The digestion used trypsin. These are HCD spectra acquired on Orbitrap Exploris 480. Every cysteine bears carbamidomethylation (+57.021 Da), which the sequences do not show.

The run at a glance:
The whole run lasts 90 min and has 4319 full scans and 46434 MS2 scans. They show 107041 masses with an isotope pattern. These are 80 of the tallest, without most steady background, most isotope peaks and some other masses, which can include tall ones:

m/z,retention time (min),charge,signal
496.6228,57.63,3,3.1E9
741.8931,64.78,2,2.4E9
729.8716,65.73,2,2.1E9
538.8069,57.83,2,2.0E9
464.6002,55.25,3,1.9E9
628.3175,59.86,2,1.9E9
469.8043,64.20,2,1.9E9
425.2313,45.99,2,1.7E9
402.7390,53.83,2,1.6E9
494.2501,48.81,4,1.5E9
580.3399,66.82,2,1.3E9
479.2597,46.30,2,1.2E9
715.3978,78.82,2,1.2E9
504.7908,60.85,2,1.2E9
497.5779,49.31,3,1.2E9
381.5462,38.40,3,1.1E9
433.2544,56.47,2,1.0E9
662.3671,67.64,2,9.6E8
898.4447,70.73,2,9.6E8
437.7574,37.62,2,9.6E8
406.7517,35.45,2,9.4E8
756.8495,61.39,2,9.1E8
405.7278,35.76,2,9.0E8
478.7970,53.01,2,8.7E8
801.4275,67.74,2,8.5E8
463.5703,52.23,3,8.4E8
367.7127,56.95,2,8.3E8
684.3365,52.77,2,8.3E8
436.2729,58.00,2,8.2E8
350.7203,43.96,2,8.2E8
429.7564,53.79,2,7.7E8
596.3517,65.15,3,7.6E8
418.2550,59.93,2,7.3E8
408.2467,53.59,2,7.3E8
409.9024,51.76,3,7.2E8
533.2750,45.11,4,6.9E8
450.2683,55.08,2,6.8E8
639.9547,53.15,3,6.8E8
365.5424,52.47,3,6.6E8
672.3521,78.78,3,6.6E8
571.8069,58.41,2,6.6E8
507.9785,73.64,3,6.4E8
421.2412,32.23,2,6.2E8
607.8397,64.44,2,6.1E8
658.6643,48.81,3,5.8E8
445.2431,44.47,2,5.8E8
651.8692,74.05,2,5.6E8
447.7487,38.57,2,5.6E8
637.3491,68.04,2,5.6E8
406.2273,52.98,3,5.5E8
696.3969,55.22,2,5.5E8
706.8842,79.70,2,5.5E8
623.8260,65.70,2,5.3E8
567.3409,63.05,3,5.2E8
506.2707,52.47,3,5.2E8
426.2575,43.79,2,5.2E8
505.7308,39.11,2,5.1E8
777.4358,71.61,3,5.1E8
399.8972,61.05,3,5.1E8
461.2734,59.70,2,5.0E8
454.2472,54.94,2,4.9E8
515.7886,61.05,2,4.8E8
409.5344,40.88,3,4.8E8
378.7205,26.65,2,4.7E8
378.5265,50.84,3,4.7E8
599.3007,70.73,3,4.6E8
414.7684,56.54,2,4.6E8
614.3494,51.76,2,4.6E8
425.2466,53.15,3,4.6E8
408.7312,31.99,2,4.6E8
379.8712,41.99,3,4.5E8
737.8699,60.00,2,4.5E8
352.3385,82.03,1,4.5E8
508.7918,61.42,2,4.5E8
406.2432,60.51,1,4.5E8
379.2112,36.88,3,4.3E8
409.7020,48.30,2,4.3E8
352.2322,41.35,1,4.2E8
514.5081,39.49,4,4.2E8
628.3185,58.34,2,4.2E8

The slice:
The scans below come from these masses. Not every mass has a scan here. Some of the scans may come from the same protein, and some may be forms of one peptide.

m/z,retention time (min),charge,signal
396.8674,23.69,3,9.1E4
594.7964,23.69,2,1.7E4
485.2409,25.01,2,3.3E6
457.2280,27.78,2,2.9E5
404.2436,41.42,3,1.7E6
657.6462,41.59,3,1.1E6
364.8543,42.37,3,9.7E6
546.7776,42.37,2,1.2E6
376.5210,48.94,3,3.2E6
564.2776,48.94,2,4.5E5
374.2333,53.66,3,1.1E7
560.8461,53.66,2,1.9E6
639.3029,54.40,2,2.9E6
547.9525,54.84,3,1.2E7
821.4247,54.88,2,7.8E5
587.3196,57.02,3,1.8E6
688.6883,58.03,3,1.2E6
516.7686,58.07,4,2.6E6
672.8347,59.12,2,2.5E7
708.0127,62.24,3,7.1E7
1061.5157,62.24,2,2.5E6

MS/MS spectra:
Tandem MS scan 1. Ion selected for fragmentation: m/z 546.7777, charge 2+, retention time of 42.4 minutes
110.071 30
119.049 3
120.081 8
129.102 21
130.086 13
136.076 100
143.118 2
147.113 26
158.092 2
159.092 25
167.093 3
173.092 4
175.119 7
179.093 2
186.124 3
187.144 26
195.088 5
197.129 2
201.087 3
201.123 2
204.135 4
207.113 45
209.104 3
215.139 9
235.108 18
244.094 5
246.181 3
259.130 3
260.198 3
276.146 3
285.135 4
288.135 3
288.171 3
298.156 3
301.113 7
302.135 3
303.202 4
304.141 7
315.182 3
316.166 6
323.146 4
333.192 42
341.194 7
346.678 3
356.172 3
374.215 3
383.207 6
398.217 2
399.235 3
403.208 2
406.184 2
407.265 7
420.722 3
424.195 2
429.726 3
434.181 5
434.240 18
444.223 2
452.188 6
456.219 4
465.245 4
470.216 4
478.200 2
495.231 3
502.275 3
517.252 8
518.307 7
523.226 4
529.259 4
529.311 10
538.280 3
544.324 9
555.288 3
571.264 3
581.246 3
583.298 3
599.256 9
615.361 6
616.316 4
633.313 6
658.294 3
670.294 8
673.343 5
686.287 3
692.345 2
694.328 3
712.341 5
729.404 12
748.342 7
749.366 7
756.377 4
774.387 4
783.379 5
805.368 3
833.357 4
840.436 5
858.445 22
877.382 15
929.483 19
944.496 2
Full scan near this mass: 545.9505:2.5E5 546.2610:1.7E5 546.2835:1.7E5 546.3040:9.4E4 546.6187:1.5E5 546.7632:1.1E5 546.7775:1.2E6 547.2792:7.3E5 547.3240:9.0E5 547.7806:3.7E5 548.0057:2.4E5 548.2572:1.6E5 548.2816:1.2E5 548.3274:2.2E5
Fragment annotation: 110.07 (H immonium), 120.08 (F immonium), 129.10 (y1-H2O), 130.09 (y1-NH3), 136.08 (Y immonium), 147.11 (y1), 173.09 (internal AE-CO), 201.09 (internal AE), 207.11 (a2), 209.10 (internal AH), 235.11 (b2), 244.09 (internal EN), 260.20 (y2), 285.14 (internal HF), 323.15 (internal NAH), 356.17 (internal AHF), 398.22 (internal HFI), 407.27 (y3), 420.72 (y7-H2O²⁺), 429.73 (y7²⁺), 452.19 (internal ENAH), 465.25 (y8²⁺), 470.22 (internal NAHF), 544.32 (y4), 615.36 (y5), 658.29 (a6), 686.29 (b6), 729.40 (y6), 805.37 (a7), 833.36 (b7), 840.44 (y7-H2O), 858.45 (y7), 929.48 (y8)
Peptide matches:
* YAENAHFIK, probability 99%

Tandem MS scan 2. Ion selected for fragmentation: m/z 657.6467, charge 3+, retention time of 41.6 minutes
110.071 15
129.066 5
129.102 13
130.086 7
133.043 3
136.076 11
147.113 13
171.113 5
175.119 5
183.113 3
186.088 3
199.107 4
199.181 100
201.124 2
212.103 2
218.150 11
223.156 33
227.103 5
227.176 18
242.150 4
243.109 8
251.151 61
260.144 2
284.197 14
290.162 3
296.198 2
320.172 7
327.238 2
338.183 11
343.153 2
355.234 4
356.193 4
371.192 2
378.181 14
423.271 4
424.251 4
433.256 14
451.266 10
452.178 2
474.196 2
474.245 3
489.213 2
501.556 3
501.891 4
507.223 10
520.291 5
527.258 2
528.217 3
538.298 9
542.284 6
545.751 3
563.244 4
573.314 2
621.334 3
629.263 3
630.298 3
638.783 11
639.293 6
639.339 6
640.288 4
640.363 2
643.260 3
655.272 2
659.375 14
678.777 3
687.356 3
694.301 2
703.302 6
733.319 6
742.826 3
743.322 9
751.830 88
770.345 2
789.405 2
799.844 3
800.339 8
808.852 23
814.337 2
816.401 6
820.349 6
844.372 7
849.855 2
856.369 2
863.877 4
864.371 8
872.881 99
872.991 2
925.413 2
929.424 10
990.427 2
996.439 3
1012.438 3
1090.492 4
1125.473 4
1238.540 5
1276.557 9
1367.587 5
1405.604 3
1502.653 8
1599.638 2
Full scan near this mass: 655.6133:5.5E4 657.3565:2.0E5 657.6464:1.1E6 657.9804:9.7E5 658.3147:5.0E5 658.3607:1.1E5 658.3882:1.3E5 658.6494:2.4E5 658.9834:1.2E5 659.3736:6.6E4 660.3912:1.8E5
Fragment annotation: 129.07 (internal GA), 129.10 (y1-H2O), 130.09 (y1-NH3), 133.04 (C(cam) immonium), 147.11 (y1), 171.11 (internal IG), 186.09 (internal AN), 199.11 (internal PE-CO), 199.18 (a2), 201.12 (y2-NH3), 212.10 (internal NP), 218.15 (y2), 227.10 (internal PE), 227.18 (b2), 242.15 (internal IGA), 243.11 (internal GAN), 284.20 (b3), 327.24 (a4), 355.23 (b4), 356.19 (internal IGAN), 378.18 (y3), 451.27 (b5-H2O), 489.21 (y4-H2O), 507.22 (y4), 545.75 (y9²⁺), 638.78 (y11²⁺), 694.30 (y12-H2O²⁺), 703.30 (y12²⁺), 733.32 (y6), 742.83 (y13-H2O²⁺), 743.32 (y13-NH3²⁺), 751.83 (y13²⁺), 799.84 (y14-H2O²⁺), 800.34 (y14-NH3²⁺), 808.85 (y14²⁺), 820.35 (y7), 844.37 (y15²⁺), 863.88 (y16-H2O²⁺), 864.37 (y16-NH3²⁺), 872.88 (y16²⁺), 929.42 (y17²⁺), 1090.49 (y9), 1276.56 (y11), 1405.60 (y12), 1502.65 (y13)
Peptide matches:
* LIGANPEGENRSPEECAK, probability 99%
Probable second peptide in the scan: RPGYVNEYGNYEHENK [z=3] - 474.25 (b4), 527.26 (y4), 573.31 (b5), 687.36 (b6), 816.40 (b7), 990.43 (y8)

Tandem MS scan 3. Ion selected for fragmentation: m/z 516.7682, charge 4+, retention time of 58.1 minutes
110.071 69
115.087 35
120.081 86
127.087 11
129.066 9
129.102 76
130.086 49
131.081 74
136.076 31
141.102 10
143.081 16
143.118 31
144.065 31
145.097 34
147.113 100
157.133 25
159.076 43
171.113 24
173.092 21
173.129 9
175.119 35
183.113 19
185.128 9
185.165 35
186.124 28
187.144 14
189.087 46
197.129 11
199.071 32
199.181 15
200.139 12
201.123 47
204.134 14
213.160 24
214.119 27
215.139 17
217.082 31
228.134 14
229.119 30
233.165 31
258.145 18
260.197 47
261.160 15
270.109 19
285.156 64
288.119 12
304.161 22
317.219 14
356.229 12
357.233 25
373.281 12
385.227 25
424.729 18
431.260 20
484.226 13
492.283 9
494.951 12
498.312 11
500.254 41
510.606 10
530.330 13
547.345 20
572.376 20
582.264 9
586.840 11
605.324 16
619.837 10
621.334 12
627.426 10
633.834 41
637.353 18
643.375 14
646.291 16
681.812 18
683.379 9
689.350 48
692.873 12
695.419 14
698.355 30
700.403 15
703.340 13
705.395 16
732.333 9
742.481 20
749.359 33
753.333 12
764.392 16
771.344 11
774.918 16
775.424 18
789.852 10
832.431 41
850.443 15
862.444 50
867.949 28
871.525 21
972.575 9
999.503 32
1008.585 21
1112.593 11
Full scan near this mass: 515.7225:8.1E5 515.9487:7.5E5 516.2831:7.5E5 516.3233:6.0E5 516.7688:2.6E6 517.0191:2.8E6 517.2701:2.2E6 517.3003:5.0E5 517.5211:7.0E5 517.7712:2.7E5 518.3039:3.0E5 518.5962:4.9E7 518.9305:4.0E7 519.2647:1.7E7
Fragment annotation: 110.07 (H immonium), 120.08 (F immonium), 129.10 (y1-H2O), 130.09 (y1-NH3), 147.11 (y1), 187.14 (y3²⁺), 201.12 (a2), 229.12 (b2), 260.20 (y2), 270.11 (internal DTA-H2O), 288.12 (internal DTA), 373.28 (y3), 572.38 (y5), 637.35 (y11²⁺), 692.87 (y12-NH3²⁺), 742.48 (y7), 774.92 (y13²⁺), 775.42 (y13²⁺ 13C), 832.43 (y14²⁺), 867.95 (y15²⁺), 871.53 (y8), 1008.59 (y9)
Peptide matches:
* IDTADFQHQHEGIAQLLK, probability 99%

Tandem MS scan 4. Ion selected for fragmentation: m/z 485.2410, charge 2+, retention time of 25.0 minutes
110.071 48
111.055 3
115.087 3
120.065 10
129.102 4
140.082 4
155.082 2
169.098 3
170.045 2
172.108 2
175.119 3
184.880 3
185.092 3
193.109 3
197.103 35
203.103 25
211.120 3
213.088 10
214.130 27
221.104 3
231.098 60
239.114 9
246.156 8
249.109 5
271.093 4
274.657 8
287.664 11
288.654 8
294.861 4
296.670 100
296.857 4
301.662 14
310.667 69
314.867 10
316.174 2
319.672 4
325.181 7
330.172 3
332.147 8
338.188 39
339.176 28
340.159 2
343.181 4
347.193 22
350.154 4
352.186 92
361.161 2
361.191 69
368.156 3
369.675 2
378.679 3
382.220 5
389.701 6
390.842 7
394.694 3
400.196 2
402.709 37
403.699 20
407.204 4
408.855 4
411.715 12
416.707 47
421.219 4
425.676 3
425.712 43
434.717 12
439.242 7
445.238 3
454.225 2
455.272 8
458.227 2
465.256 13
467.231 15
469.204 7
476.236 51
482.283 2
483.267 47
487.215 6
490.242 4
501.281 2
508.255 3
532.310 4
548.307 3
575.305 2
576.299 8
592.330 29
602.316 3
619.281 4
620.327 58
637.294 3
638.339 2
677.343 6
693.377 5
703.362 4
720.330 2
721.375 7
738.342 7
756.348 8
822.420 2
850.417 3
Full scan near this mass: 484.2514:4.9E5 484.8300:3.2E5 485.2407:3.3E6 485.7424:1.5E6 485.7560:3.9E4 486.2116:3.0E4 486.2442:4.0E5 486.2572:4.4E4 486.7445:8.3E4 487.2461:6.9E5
Fragment annotation: 110.07 (H immonium), 120.07 (y1), 169.10 (internal PA), 197.10 (b2-NH3), 211.12 (internal TH-CO), 214.13 (b2), 221.10 (internal TH-H2O), 231.10 (y2-H2O), 239.11 (internal TH), 249.11 (y2), 301.66 (b6-H2O²⁺), 310.67 (b6²⁺), 332.15 (y3-H2O), 340.16 (internal THT), 350.15 (y3), 352.19 (b7-H2O²⁺), 361.19 (b7²⁺), 368.16 (internal HTE), 369.68 (y7-H2O²⁺), 378.68 (y7²⁺), 382.22 (b4), 407.20 (internal PATH), 416.71 (b8-H2O²⁺), 425.71 (b8²⁺), 455.27 (a5), 465.26 (b5-H2O), 469.20 (y4-H2O), 476.24 (parent-H2O²⁺), 483.27 (b5), 487.22 (y4), 508.26 (internal PATHT), 592.33 (a6), 602.32 (b6-H2O), 620.33 (b6), 637.29 (internal PATHTE), 693.38 (a7), 703.36 (b7-H2O), 721.38 (b7), 738.34 (y7-H2O), 756.35 (y7), 822.42 (a8), 850.42 (b8)
Peptide matches:
* GRPATHTET, probability 99%

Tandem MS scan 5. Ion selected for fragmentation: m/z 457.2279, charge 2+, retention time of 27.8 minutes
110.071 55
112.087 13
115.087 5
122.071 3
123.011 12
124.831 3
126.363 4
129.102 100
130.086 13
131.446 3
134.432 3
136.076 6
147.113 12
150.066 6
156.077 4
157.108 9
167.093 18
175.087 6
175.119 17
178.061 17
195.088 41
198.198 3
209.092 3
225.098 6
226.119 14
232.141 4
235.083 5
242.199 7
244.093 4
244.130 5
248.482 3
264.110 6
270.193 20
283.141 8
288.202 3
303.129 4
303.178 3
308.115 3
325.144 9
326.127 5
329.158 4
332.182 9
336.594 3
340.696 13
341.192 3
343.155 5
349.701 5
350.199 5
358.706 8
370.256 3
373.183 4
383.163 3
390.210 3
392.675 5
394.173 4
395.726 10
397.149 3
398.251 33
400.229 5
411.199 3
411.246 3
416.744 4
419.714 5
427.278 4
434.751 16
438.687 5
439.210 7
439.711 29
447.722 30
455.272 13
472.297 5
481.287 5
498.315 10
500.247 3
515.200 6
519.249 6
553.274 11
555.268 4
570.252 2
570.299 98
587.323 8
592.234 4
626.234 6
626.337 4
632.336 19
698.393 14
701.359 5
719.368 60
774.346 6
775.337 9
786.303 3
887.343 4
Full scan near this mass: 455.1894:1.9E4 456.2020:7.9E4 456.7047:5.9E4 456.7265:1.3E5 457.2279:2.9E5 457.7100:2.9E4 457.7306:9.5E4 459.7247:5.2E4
Fragment annotation: 110.07 (H immonium), 112.09 (R-NH3 immonium), 157.11 (y1-H2O), 167.09 (a2), 175.12 (y1), 195.09 (b2), 264.11 (b3-H2O), 373.18 (y3-NH3), 390.21 (y3), 419.71 (y7-H2O²⁺), 519.25 (y4), 632.34 (y5), 701.36 (y6-H2O), 719.37 (y6)
Peptide matches:
* GHSLENTR, probability 98%

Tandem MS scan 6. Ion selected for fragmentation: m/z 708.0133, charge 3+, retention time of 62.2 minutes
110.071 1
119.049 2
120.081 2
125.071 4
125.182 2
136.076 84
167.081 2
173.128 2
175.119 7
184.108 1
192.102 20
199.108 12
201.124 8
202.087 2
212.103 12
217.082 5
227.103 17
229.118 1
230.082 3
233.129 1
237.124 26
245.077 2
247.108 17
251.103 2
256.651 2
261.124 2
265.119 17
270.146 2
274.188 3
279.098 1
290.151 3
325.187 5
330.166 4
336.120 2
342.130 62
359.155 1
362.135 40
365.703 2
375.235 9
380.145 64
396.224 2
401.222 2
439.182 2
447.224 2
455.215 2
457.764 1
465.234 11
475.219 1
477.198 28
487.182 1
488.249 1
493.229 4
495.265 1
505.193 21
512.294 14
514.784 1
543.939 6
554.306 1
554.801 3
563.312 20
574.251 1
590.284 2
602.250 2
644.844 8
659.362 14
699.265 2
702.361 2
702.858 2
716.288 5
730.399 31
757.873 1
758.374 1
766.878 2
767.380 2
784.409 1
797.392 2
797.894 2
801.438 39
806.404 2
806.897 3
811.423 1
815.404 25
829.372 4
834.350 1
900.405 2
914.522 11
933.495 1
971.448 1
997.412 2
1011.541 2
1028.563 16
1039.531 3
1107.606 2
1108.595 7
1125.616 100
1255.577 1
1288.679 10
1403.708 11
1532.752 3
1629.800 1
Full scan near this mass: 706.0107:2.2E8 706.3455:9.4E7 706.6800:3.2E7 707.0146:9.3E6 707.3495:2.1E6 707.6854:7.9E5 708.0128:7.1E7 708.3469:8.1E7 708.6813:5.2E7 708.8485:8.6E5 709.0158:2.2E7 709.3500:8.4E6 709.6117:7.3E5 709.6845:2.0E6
Fragment annotation: 110.07 (H immonium), 120.08 (F immonium), 136.08 (Y immonium), 173.13 (internal TV-CO), 175.12 (y1), 184.11 (internal PN-CO), 199.11 (internal PE-CO), 201.12 (internal TV), 212.10 (internal PN), 217.08 (internal TD), 227.10 (internal PE), 229.12 (internal DL), 233.13 (internal YP-CO), 237.12 (a2), 245.08 (internal ED), 247.11 (b2-H2O), 251.10 (internal DY-CO), 256.65 (y4²⁺), 261.12 (internal YP), 265.12 (b2), 274.19 (y2), 279.10 (internal DY), 290.15 (internal AAF), 325.19 (internal PNL), 330.17 (internal TDL), 342.13 (internal PED), 362.14 (b3-H2O), 365.70 (y6²⁺), 375.24 (y3), 380.15 (b3), 396.22 (internal PNLA), 401.22 (y7²⁺), 455.22 (internal DLPE), 457.76 (y8²⁺), 465.23 (a4), 475.22 (b4-H2O), 488.25 (internal YPNL), 493.23 (b4), 495.27 (y4-NH3), 505.19 (internal PEDY), 512.29 (y4), 514.78 (y9²⁺), 554.31 (y10-H2O²⁺), 554.80 (y10-NH3²⁺), 563.31 (y10²⁺), 590.28 (b5), 602.25 (internal PEDYP), 644.84 (y11²⁺), 659.36 (y5), 702.36 (y12²⁺), 702.86 (y12²⁺ 13C), 716.29 (internal PEDYPN), 730.40 (y6), 757.87 (y13-H2O²⁺), 758.37 (y13-H2O²⁺ 13C), 766.88 (y13²⁺), 767.38 (y13²⁺ 13C), 784.41 (y7-NH3), 801.44 (y7), 806.40 (y14-H2O²⁺), 806.90 (y14-NH3²⁺), 815.40 (y14²⁺), 834.35 (b7), 914.52 (y8), 997.41 (b8), 1011.54 (y9-NH3), 1028.56 (y9), 1107.61 (y10-H2O), 1108.60 (y10-NH3), 1125.62 (y10), 1288.68 (y11), 1403.71 (y12), 1532.75 (y13), 1629.80 (y14)
Peptide matches:
* YTDLPEDYPNLAAFHTVR, probability 99%

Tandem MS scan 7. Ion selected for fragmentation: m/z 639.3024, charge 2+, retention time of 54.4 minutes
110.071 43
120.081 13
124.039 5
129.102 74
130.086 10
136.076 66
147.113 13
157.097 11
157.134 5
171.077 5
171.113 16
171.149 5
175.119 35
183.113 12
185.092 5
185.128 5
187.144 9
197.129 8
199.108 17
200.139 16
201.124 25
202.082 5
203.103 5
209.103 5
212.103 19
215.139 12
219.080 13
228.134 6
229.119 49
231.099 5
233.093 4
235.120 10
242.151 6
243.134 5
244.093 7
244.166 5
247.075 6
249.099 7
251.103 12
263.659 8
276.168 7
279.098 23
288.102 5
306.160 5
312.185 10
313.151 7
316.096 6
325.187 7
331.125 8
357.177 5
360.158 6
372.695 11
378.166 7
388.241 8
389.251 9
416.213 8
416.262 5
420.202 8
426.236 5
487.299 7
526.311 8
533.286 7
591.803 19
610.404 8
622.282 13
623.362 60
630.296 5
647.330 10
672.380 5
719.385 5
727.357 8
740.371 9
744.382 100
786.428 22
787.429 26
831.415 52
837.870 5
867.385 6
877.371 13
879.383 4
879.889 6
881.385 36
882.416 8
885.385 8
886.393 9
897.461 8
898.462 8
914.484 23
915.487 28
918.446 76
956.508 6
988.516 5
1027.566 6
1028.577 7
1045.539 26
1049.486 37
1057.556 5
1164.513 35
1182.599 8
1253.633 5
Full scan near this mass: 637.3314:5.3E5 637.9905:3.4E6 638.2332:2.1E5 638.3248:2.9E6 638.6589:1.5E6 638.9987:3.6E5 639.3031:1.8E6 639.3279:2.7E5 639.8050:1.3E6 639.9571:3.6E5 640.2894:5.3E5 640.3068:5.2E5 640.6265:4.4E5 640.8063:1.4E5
Fragment annotation: 175.12 (y1), 201.12 (a2), 229.12 (b2), 306.16 (y2), 325.19 (internal PNI), 360.16 (b3), 372.70 (y6²⁺), 416.21 (y7²⁺), 420.20 (y3), 533.29 (y4), 630.30 (parent-H2O²⁺), 647.33 (y5), 727.36 (y6-NH3), 744.38 (y6), 831.42 (y7), 918.45 (y8), 1049.49 (y9), 1164.51 (y10)
Peptide matches:
* IDMSSPNINMR, probability 75%

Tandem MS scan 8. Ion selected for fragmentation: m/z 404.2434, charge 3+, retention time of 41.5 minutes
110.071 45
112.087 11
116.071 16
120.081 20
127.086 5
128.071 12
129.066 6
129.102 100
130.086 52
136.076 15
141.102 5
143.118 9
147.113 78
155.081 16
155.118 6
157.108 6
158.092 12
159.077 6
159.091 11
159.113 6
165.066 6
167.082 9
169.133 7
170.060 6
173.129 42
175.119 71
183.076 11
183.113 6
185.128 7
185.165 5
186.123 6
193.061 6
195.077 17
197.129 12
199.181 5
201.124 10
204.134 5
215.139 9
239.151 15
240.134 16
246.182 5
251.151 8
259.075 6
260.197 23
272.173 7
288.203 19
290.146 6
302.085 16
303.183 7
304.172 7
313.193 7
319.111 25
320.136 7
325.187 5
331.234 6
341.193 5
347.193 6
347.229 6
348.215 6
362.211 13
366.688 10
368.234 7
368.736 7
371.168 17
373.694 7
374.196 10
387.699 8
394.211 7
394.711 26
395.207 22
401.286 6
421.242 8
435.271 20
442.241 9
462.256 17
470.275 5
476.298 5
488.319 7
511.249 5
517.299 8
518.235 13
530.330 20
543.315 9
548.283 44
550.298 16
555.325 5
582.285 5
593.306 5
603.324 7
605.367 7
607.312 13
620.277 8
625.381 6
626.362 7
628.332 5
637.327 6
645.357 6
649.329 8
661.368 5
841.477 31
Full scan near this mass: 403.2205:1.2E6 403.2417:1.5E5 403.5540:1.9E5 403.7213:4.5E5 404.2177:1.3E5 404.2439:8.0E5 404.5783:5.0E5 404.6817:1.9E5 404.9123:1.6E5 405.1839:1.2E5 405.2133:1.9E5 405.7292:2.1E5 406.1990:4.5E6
Fragment annotation: 129.10 (y1-H2O), 130.09 (y1-NH3), 147.11 (y1), 260.20 (y2), 331.23 (y3), 421.24 (y8²⁺), 517.30 (y5), 628.33 (y6-NH3), 645.36 (y6), 841.48 (y8)
Peptide matches:
* IQKPVQADALK, probability 99%

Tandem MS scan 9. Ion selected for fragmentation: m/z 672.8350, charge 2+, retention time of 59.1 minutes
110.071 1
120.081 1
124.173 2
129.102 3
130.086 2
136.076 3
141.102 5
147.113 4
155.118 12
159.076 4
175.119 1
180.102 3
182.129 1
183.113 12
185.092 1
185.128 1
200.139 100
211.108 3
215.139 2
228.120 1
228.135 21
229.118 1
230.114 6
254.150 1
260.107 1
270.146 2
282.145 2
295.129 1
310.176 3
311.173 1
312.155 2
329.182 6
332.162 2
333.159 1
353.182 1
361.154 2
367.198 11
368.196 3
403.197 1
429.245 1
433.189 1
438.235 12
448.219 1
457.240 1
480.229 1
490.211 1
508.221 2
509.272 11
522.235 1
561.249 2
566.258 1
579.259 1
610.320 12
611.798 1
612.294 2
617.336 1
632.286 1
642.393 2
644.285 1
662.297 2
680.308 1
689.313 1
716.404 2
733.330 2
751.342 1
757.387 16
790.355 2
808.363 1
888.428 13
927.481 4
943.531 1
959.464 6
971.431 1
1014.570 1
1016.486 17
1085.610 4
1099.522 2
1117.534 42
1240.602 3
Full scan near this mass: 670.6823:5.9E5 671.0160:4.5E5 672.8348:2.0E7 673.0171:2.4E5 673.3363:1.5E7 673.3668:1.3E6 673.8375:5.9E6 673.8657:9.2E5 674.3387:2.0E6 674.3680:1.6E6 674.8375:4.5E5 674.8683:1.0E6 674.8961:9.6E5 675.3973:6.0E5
Fragment annotation: 120.08 (F immonium), 129.10 (y1-H2O), 130.09 (y1-NH3), 136.08 (Y immonium), 147.11 (y1), 159.08 (internal TG), 200.14 (a2), 211.11 (b2-NH3), 215.14 (internal IT), 228.14 (b2), 230.11 (internal TGA), 260.11 (internal GAM), 310.18 (y2), 311.17 (b3-H2O), 312.16 (b3-NH3), 329.18 (b3), 361.15 (internal TGAM), 367.20 (y3), 368.20 (b4-H2O), 429.25 (a5), 438.24 (y4), 457.24 (b5), 509.27 (y5), 610.32 (y6), 757.39 (y7), 888.43 (y8), 959.46 (y9), 1016.49 (y10), 1099.52 (y11-H2O), 1117.53 (y11)
Peptide matches:
* NITGAMFTAAGYK, probability 99%
Probable second peptide in the scan: IM[+15.9949]AANLVNNLTR [z=2] - 175.12 (y1), 332.16 (b3), 403.20 (b4), 617.34 (y5), 716.40 (y6), 943.53 (y8), 1014.57 (y9), 1085.61 (y10)

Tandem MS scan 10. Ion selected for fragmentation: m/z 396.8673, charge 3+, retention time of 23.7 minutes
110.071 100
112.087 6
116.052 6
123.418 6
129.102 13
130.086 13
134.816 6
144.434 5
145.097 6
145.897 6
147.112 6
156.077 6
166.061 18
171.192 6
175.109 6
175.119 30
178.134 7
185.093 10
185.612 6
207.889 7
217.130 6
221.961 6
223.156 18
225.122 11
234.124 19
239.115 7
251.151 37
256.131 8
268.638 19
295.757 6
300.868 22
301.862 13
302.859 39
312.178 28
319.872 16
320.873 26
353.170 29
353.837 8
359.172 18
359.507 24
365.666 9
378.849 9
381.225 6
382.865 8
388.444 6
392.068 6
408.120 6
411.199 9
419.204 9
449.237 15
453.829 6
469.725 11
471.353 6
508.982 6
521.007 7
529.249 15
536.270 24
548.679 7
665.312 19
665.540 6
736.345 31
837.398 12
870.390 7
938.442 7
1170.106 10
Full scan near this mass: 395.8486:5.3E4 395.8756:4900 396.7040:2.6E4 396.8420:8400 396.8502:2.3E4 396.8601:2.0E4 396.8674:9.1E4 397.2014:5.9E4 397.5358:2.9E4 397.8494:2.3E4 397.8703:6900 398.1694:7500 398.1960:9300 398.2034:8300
Fragment annotation: 110.07 (H immonium), 112.09 (R-NH3 immonium), 175.12 (y1), 223.16 (a2), 225.12 (y3²⁺), 239.12 (internal HT), 251.15 (b2), 268.64 (y4²⁺), 312.18 (y2), 359.17 (y9³⁺), 411.20 (internal HTTA), 419.20 (y7²⁺), 449.24 (y3), 469.73 (y8²⁺), 529.25 (y9-H2O²⁺), 536.27 (y4), 665.31 (y5), 736.35 (y6), 837.40 (y7), 938.44 (y8)
Peptide matches:
* LHTTAESHHR, probability 99%

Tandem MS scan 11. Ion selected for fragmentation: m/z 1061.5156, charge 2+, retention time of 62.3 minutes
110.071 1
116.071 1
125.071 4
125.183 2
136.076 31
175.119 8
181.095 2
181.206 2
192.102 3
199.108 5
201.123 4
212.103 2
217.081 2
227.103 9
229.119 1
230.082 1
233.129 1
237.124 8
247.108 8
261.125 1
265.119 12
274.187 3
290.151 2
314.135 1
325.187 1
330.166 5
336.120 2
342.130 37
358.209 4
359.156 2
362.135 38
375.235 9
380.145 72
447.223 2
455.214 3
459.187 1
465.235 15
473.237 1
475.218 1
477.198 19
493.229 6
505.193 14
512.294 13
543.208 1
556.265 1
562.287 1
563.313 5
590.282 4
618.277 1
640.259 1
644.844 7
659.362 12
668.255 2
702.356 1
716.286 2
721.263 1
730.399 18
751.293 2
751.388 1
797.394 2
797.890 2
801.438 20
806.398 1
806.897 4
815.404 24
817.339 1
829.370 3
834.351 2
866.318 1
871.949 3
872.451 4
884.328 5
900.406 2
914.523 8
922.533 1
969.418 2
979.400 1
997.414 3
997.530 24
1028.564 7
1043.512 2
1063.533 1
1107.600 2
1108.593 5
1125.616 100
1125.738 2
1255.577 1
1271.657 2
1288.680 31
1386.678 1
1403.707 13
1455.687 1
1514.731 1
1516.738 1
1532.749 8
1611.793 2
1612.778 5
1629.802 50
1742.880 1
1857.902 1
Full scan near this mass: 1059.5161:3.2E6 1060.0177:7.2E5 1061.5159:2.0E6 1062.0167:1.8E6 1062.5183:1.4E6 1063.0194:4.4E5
The same neutral mass as scan 6, in a different charge state and at about the same time. Recurring here: scan 6's y10²⁺, y11, y11²⁺, y12, y12²⁺, y13, y14 and y14²⁺.
Fragment annotation: 110.07 (H immonium), 136.08 (Y immonium), 175.12 (y1), 199.11 (internal PE-CO), 201.12 (internal TV), 212.10 (internal PN), 217.08 (internal TD), 227.10 (internal PE), 229.12 (internal DL), 233.13 (internal YP-CO), 237.12 (a2), 247.11 (b2-H2O), 261.13 (internal YP), 265.12 (b2), 274.19 (y2), 290.15 (internal AAF), 325.19 (internal PNL), 330.17 (internal TDL), 342.13 (internal PED), 358.21 (y3-NH3), 362.14 (b3-H2O), 375.24 (y3), 380.15 (b3), 455.21 (internal DLPE), 465.24 (a4), 475.22 (b4-H2O), 493.23 (b4), 505.19 (internal PEDY), 512.29 (y4), 562.29 (a5), 563.31 (y10²⁺), 590.28 (b5), 644.84 (y11²⁺), 659.36 (y5), 702.36 (y12²⁺), 716.29 (internal PEDYPN), 730.40 (y6), 801.44 (y7), 806.40 (y14-H2O²⁺), 806.90 (y14-NH3²⁺), 815.40 (y14²⁺), 834.35 (b7), 871.95 (y15²⁺), 872.45 (y15²⁺ 13C), 914.52 (y8), 969.42 (a8), 979.40 (b8-H2O), 997.41 (b8), 1028.56 (y9), 1107.60 (y10-H2O), 1108.59 (y10-NH3), 1125.62 (y10), 1271.66 (y11-NH3), 1288.68 (y11), 1386.68 (y12-NH3), 1403.71 (y12), 1514.73 (y13-H2O), 1532.75 (y13), 1611.79 (y14-H2O), 1612.78 (y14-NH3), 1629.80 (y14), 1742.88 (y15), 1857.90 (y16)
Peptide matches:
* YTDLPEDYPNLAAFHTVR, probability 99%

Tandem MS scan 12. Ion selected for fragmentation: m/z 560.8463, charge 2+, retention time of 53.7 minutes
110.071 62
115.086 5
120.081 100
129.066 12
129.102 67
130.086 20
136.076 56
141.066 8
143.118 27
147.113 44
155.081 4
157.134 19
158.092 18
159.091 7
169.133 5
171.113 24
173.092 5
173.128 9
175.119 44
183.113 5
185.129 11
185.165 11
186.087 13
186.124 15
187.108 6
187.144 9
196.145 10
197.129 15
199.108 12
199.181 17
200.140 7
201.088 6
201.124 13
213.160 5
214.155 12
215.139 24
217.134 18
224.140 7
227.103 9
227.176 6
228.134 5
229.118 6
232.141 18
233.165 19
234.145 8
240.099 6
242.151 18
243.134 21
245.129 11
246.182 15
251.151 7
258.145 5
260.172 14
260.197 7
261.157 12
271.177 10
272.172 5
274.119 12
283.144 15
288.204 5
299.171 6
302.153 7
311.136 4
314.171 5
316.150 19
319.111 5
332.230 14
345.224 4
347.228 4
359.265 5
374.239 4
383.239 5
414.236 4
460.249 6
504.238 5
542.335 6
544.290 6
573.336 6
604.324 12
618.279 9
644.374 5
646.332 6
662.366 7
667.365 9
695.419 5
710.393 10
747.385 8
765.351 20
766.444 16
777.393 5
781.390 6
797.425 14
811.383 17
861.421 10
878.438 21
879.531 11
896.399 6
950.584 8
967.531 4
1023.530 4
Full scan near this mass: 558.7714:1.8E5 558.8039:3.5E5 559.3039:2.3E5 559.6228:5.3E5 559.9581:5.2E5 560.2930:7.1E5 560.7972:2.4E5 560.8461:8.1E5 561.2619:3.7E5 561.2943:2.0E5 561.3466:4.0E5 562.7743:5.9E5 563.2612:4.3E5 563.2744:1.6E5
Fragment annotation: 110.07 (H immonium), 129.10 (y1-H2O), 130.09 (y1-NH3), 143.12 (a2), 147.11 (y1), 171.11 (b2), 214.16 (a3), 224.14 (b3-H2O), 242.15 (b3), 246.18 (y2), 383.24 (y3), 695.42 (y6), 879.53 (y8), 950.58 (y9)
Peptide matches:
* AVALAQALHVK, probability 99%

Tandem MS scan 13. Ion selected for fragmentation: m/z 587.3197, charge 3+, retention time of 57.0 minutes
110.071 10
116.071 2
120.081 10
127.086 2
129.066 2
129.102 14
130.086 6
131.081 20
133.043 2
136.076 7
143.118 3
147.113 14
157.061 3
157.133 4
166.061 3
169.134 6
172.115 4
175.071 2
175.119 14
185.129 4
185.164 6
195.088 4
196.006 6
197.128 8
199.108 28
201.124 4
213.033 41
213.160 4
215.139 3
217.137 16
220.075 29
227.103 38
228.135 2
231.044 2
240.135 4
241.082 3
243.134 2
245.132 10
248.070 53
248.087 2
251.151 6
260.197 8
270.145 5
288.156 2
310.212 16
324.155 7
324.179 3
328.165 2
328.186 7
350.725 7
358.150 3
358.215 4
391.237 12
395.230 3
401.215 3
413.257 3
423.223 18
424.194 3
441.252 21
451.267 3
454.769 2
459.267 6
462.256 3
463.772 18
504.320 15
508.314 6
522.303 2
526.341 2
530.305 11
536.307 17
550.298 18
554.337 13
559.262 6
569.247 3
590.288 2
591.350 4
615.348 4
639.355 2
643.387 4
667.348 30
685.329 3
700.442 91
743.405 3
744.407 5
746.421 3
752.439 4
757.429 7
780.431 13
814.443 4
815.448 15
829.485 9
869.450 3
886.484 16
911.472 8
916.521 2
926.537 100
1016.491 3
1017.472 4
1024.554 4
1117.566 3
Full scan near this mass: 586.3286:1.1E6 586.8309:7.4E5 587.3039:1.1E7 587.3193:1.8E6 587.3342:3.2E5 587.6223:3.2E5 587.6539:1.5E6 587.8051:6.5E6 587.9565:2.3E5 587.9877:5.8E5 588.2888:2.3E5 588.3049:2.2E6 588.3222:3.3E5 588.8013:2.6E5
Fragment annotation: 110.07 (H immonium), 175.12 (y1), 240.14 (b4²⁺), 251.15 (b2), 324.18 (b6²⁺), 459.27 (y4), 522.30 (a5), 530.31 (y5), 550.30 (b5), 643.39 (y6), 746.42 (b7), 757.43 (y7), 869.45 (y8-NH3), 1117.57 (b10)
Peptide matches:
* IHLDAPVQENLANVAR, probability 90%
Probable second peptide in the scan: SCPEPVIMIK [z=2] - 147.11 (y1), 248.07 (b2), 260.20 (y2), 391.24 (y3), 504.32 (y4), 700.44 (y6), 829.49 (y7), 926.54 (y8)

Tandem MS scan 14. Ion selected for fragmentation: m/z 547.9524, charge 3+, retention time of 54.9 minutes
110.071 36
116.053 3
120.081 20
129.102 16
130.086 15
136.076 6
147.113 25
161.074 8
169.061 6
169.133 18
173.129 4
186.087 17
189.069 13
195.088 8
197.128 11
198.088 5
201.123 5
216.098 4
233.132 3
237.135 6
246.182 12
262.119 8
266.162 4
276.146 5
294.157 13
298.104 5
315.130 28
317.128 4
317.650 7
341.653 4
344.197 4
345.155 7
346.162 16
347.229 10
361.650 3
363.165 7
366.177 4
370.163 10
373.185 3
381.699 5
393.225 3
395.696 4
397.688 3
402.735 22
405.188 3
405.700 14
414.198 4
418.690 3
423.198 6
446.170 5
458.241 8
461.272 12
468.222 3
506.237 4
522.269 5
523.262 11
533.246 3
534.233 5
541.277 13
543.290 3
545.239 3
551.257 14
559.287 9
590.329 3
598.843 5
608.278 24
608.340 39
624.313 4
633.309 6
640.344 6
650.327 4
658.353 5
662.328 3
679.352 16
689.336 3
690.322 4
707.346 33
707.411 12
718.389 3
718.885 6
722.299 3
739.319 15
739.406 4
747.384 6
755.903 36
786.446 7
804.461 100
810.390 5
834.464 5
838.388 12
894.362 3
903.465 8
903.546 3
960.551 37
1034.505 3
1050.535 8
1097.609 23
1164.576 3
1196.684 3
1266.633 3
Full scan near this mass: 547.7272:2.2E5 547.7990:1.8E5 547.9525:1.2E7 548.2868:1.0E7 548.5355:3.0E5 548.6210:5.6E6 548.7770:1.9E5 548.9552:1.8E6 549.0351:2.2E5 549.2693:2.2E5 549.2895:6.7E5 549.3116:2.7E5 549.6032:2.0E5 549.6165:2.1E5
Fragment annotation: 110.07 (H immonium), 120.08 (F immonium), 129.10 (y1-H2O), 130.09 (y1-NH3), 147.11 (y1), 161.07 (a2), 169.13 (internal VP-CO), 173.13 (internal TV-CO), 186.09 (internal GQ), 189.07 (b2), 195.09 (internal HG), 197.13 (internal VP), 198.09 (internal NT-H2O), 201.12 (internal TV), 216.10 (internal NT), 237.14 (internal VH), 246.18 (y2), 262.12 (internal FN), 294.16 (internal VHG), 315.13 (internal GQE), 317.13 (b3), 341.65 (b6²⁺), 344.20 (internal PVF), 345.16 (internal FNT-H2O), 347.23 (y3), 361.65 (b7-NH3²⁺), 363.17 (internal FNT), 366.18 (internal EVH), 370.16 (b7²⁺), 393.23 (internal VHGV), 402.74 (y7²⁺), 414.20 (internal GQEV), 423.20 (internal EVHG), 446.17 (b4), 458.24 (internal PVFN), 461.27 (y4), 468.22 (b9²⁺), 545.24 (b5), 559.29 (internal PVFNT), 590.33 (y5-H2O), 598.84 (y11²⁺), 608.34 (y5), 658.35 (internal PVFNTV), 690.32 (b13-NH3²⁺), 707.41 (y6), 718.39 (y13-H2O²⁺), 718.89 (y13-NH3²⁺), 722.30 (b7-NH3), 739.32 (b7), 747.38 (y14-NH3²⁺), 755.90 (y14²⁺), 786.45 (y7-H2O), 804.46 (y7), 810.39 (a8), 838.39 (b8), 960.55 (y9), 1034.51 (b10), 1097.61 (y10), 1196.68 (y11)
Peptide matches:
* MGQEVHGVPVFNTVK, probability 99%

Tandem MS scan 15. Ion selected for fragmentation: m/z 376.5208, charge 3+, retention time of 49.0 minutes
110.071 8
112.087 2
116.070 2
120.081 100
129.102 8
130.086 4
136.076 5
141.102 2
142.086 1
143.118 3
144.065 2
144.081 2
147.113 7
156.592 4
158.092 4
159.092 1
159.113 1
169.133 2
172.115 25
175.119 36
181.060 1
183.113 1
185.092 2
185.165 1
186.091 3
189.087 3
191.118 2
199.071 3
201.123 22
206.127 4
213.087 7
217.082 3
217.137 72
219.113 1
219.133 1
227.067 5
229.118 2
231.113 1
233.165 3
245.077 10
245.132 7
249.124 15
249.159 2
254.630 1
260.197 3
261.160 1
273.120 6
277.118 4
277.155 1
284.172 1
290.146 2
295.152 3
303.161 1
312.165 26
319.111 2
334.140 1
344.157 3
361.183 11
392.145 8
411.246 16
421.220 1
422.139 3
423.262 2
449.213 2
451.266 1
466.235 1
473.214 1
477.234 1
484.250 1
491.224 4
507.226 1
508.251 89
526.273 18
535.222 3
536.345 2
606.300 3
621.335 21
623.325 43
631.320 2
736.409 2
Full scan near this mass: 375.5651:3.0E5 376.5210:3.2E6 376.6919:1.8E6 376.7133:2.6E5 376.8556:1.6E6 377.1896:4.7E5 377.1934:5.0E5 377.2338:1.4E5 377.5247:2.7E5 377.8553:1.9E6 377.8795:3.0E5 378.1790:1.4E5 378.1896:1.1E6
Fragment annotation: 110.07 (H immonium), 112.09 (R-NH3 immonium), 120.08 (F immonium), 156.59 (y2²⁺), 158.09 (y1-NH3), 175.12 (y1), 185.09 (internal PD-CO), 201.12 (internal DL-CO), 206.13 (y3²⁺), 213.09 (internal PD), 217.08 (internal ED-CO), 227.07 (internal ED-H2O), 229.12 (internal DL), 245.08 (internal ED), 249.12 (a2), 277.12 (b2), 295.15 (y2-NH3), 303.16 (y5-H2O²⁺), 312.17 (y5²⁺), 392.15 (b3), 411.25 (y3), 449.21 (internal PDVH), 526.27 (y4), 606.30 (y5-NH3), 623.33 (y5), 736.41 (y6)
Peptide matches:
* FEDLPDVHR, probability 99%

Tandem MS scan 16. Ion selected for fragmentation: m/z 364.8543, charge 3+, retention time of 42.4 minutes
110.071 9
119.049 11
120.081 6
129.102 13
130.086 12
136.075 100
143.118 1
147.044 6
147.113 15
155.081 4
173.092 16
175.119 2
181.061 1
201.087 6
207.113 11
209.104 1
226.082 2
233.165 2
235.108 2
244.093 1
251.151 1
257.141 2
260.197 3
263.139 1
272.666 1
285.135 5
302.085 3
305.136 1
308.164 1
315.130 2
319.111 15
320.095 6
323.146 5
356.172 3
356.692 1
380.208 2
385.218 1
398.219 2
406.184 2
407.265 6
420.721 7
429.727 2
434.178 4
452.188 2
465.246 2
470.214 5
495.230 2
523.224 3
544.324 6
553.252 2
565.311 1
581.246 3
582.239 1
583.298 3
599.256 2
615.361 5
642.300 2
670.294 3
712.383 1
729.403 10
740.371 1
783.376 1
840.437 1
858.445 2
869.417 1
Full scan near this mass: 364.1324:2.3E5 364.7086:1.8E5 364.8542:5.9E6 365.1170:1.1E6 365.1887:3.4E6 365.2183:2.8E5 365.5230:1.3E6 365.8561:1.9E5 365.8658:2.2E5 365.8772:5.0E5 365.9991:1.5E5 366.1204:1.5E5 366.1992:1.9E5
Same neutral mass as scan 1, at another charge and at about the same time. The peaks in common include that scan's y2, y3, y4, y5, y6, y7, y7²⁺ and y8²⁺.
Fragment annotation: 110.07 (H immonium), 120.08 (F immonium), 129.10 (y1-H2O), 130.09 (y1-NH3), 136.08 (Y immonium), 147.11 (y1), 173.09 (internal AE-CO), 201.09 (internal AE), 207.11 (a2), 209.10 (internal AH), 226.08 (internal EN-H2O), 235.11 (b2), 244.09 (internal EN), 257.14 (internal HF-CO), 260.20 (y2), 272.67 (y4²⁺), 285.14 (internal HF), 315.13 (internal AEN), 323.15 (internal NAH), 356.17 (internal AHF), 356.69 (y6-NH3²⁺), 398.22 (internal HFI), 407.27 (y3), 420.72 (y7-H2O²⁺), 429.73 (y7²⁺), 452.19 (internal ENAH), 465.25 (y8²⁺), 470.21 (internal NAHF), 544.32 (y4), 615.36 (y5), 712.38 (y6-NH3), 729.40 (y6), 840.44 (y7-H2O), 858.45 (y7)
Peptide matches:
* YAENAHFIK, probability 99%

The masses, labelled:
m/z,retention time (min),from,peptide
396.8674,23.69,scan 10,LHTTAESHHR
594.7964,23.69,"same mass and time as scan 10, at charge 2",LHTTAESHHR
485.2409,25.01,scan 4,GRPATHTET
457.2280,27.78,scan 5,GHSLENTR
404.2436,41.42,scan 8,IQKPVQADALK
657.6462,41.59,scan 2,LIGANPEGENRSPEECAK
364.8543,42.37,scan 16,YAENAHFIK
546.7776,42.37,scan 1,YAENAHFIK
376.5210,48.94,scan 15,FEDLPDVHR
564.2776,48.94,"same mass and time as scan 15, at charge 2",FEDLPDVHR
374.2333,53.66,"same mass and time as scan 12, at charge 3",AVALAQALHVK
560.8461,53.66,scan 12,AVALAQALHVK
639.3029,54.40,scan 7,IDMSSPNINMR (uncertain)
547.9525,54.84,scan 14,MGQEVHGVPVFNTVK
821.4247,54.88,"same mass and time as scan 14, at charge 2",MGQEVHGVPVFNTVK
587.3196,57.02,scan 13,IHLDAPVQENLANVAR
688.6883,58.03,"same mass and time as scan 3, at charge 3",IDTADFQHQHEGIAQLLK
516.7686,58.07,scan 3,IDTADFQHQHEGIAQLLK
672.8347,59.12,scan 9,NITGAMFTAAGYK
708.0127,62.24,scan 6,YTDLPEDYPNLAAFHTVR
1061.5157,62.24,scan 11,YTDLPEDYPNLAAFHTVR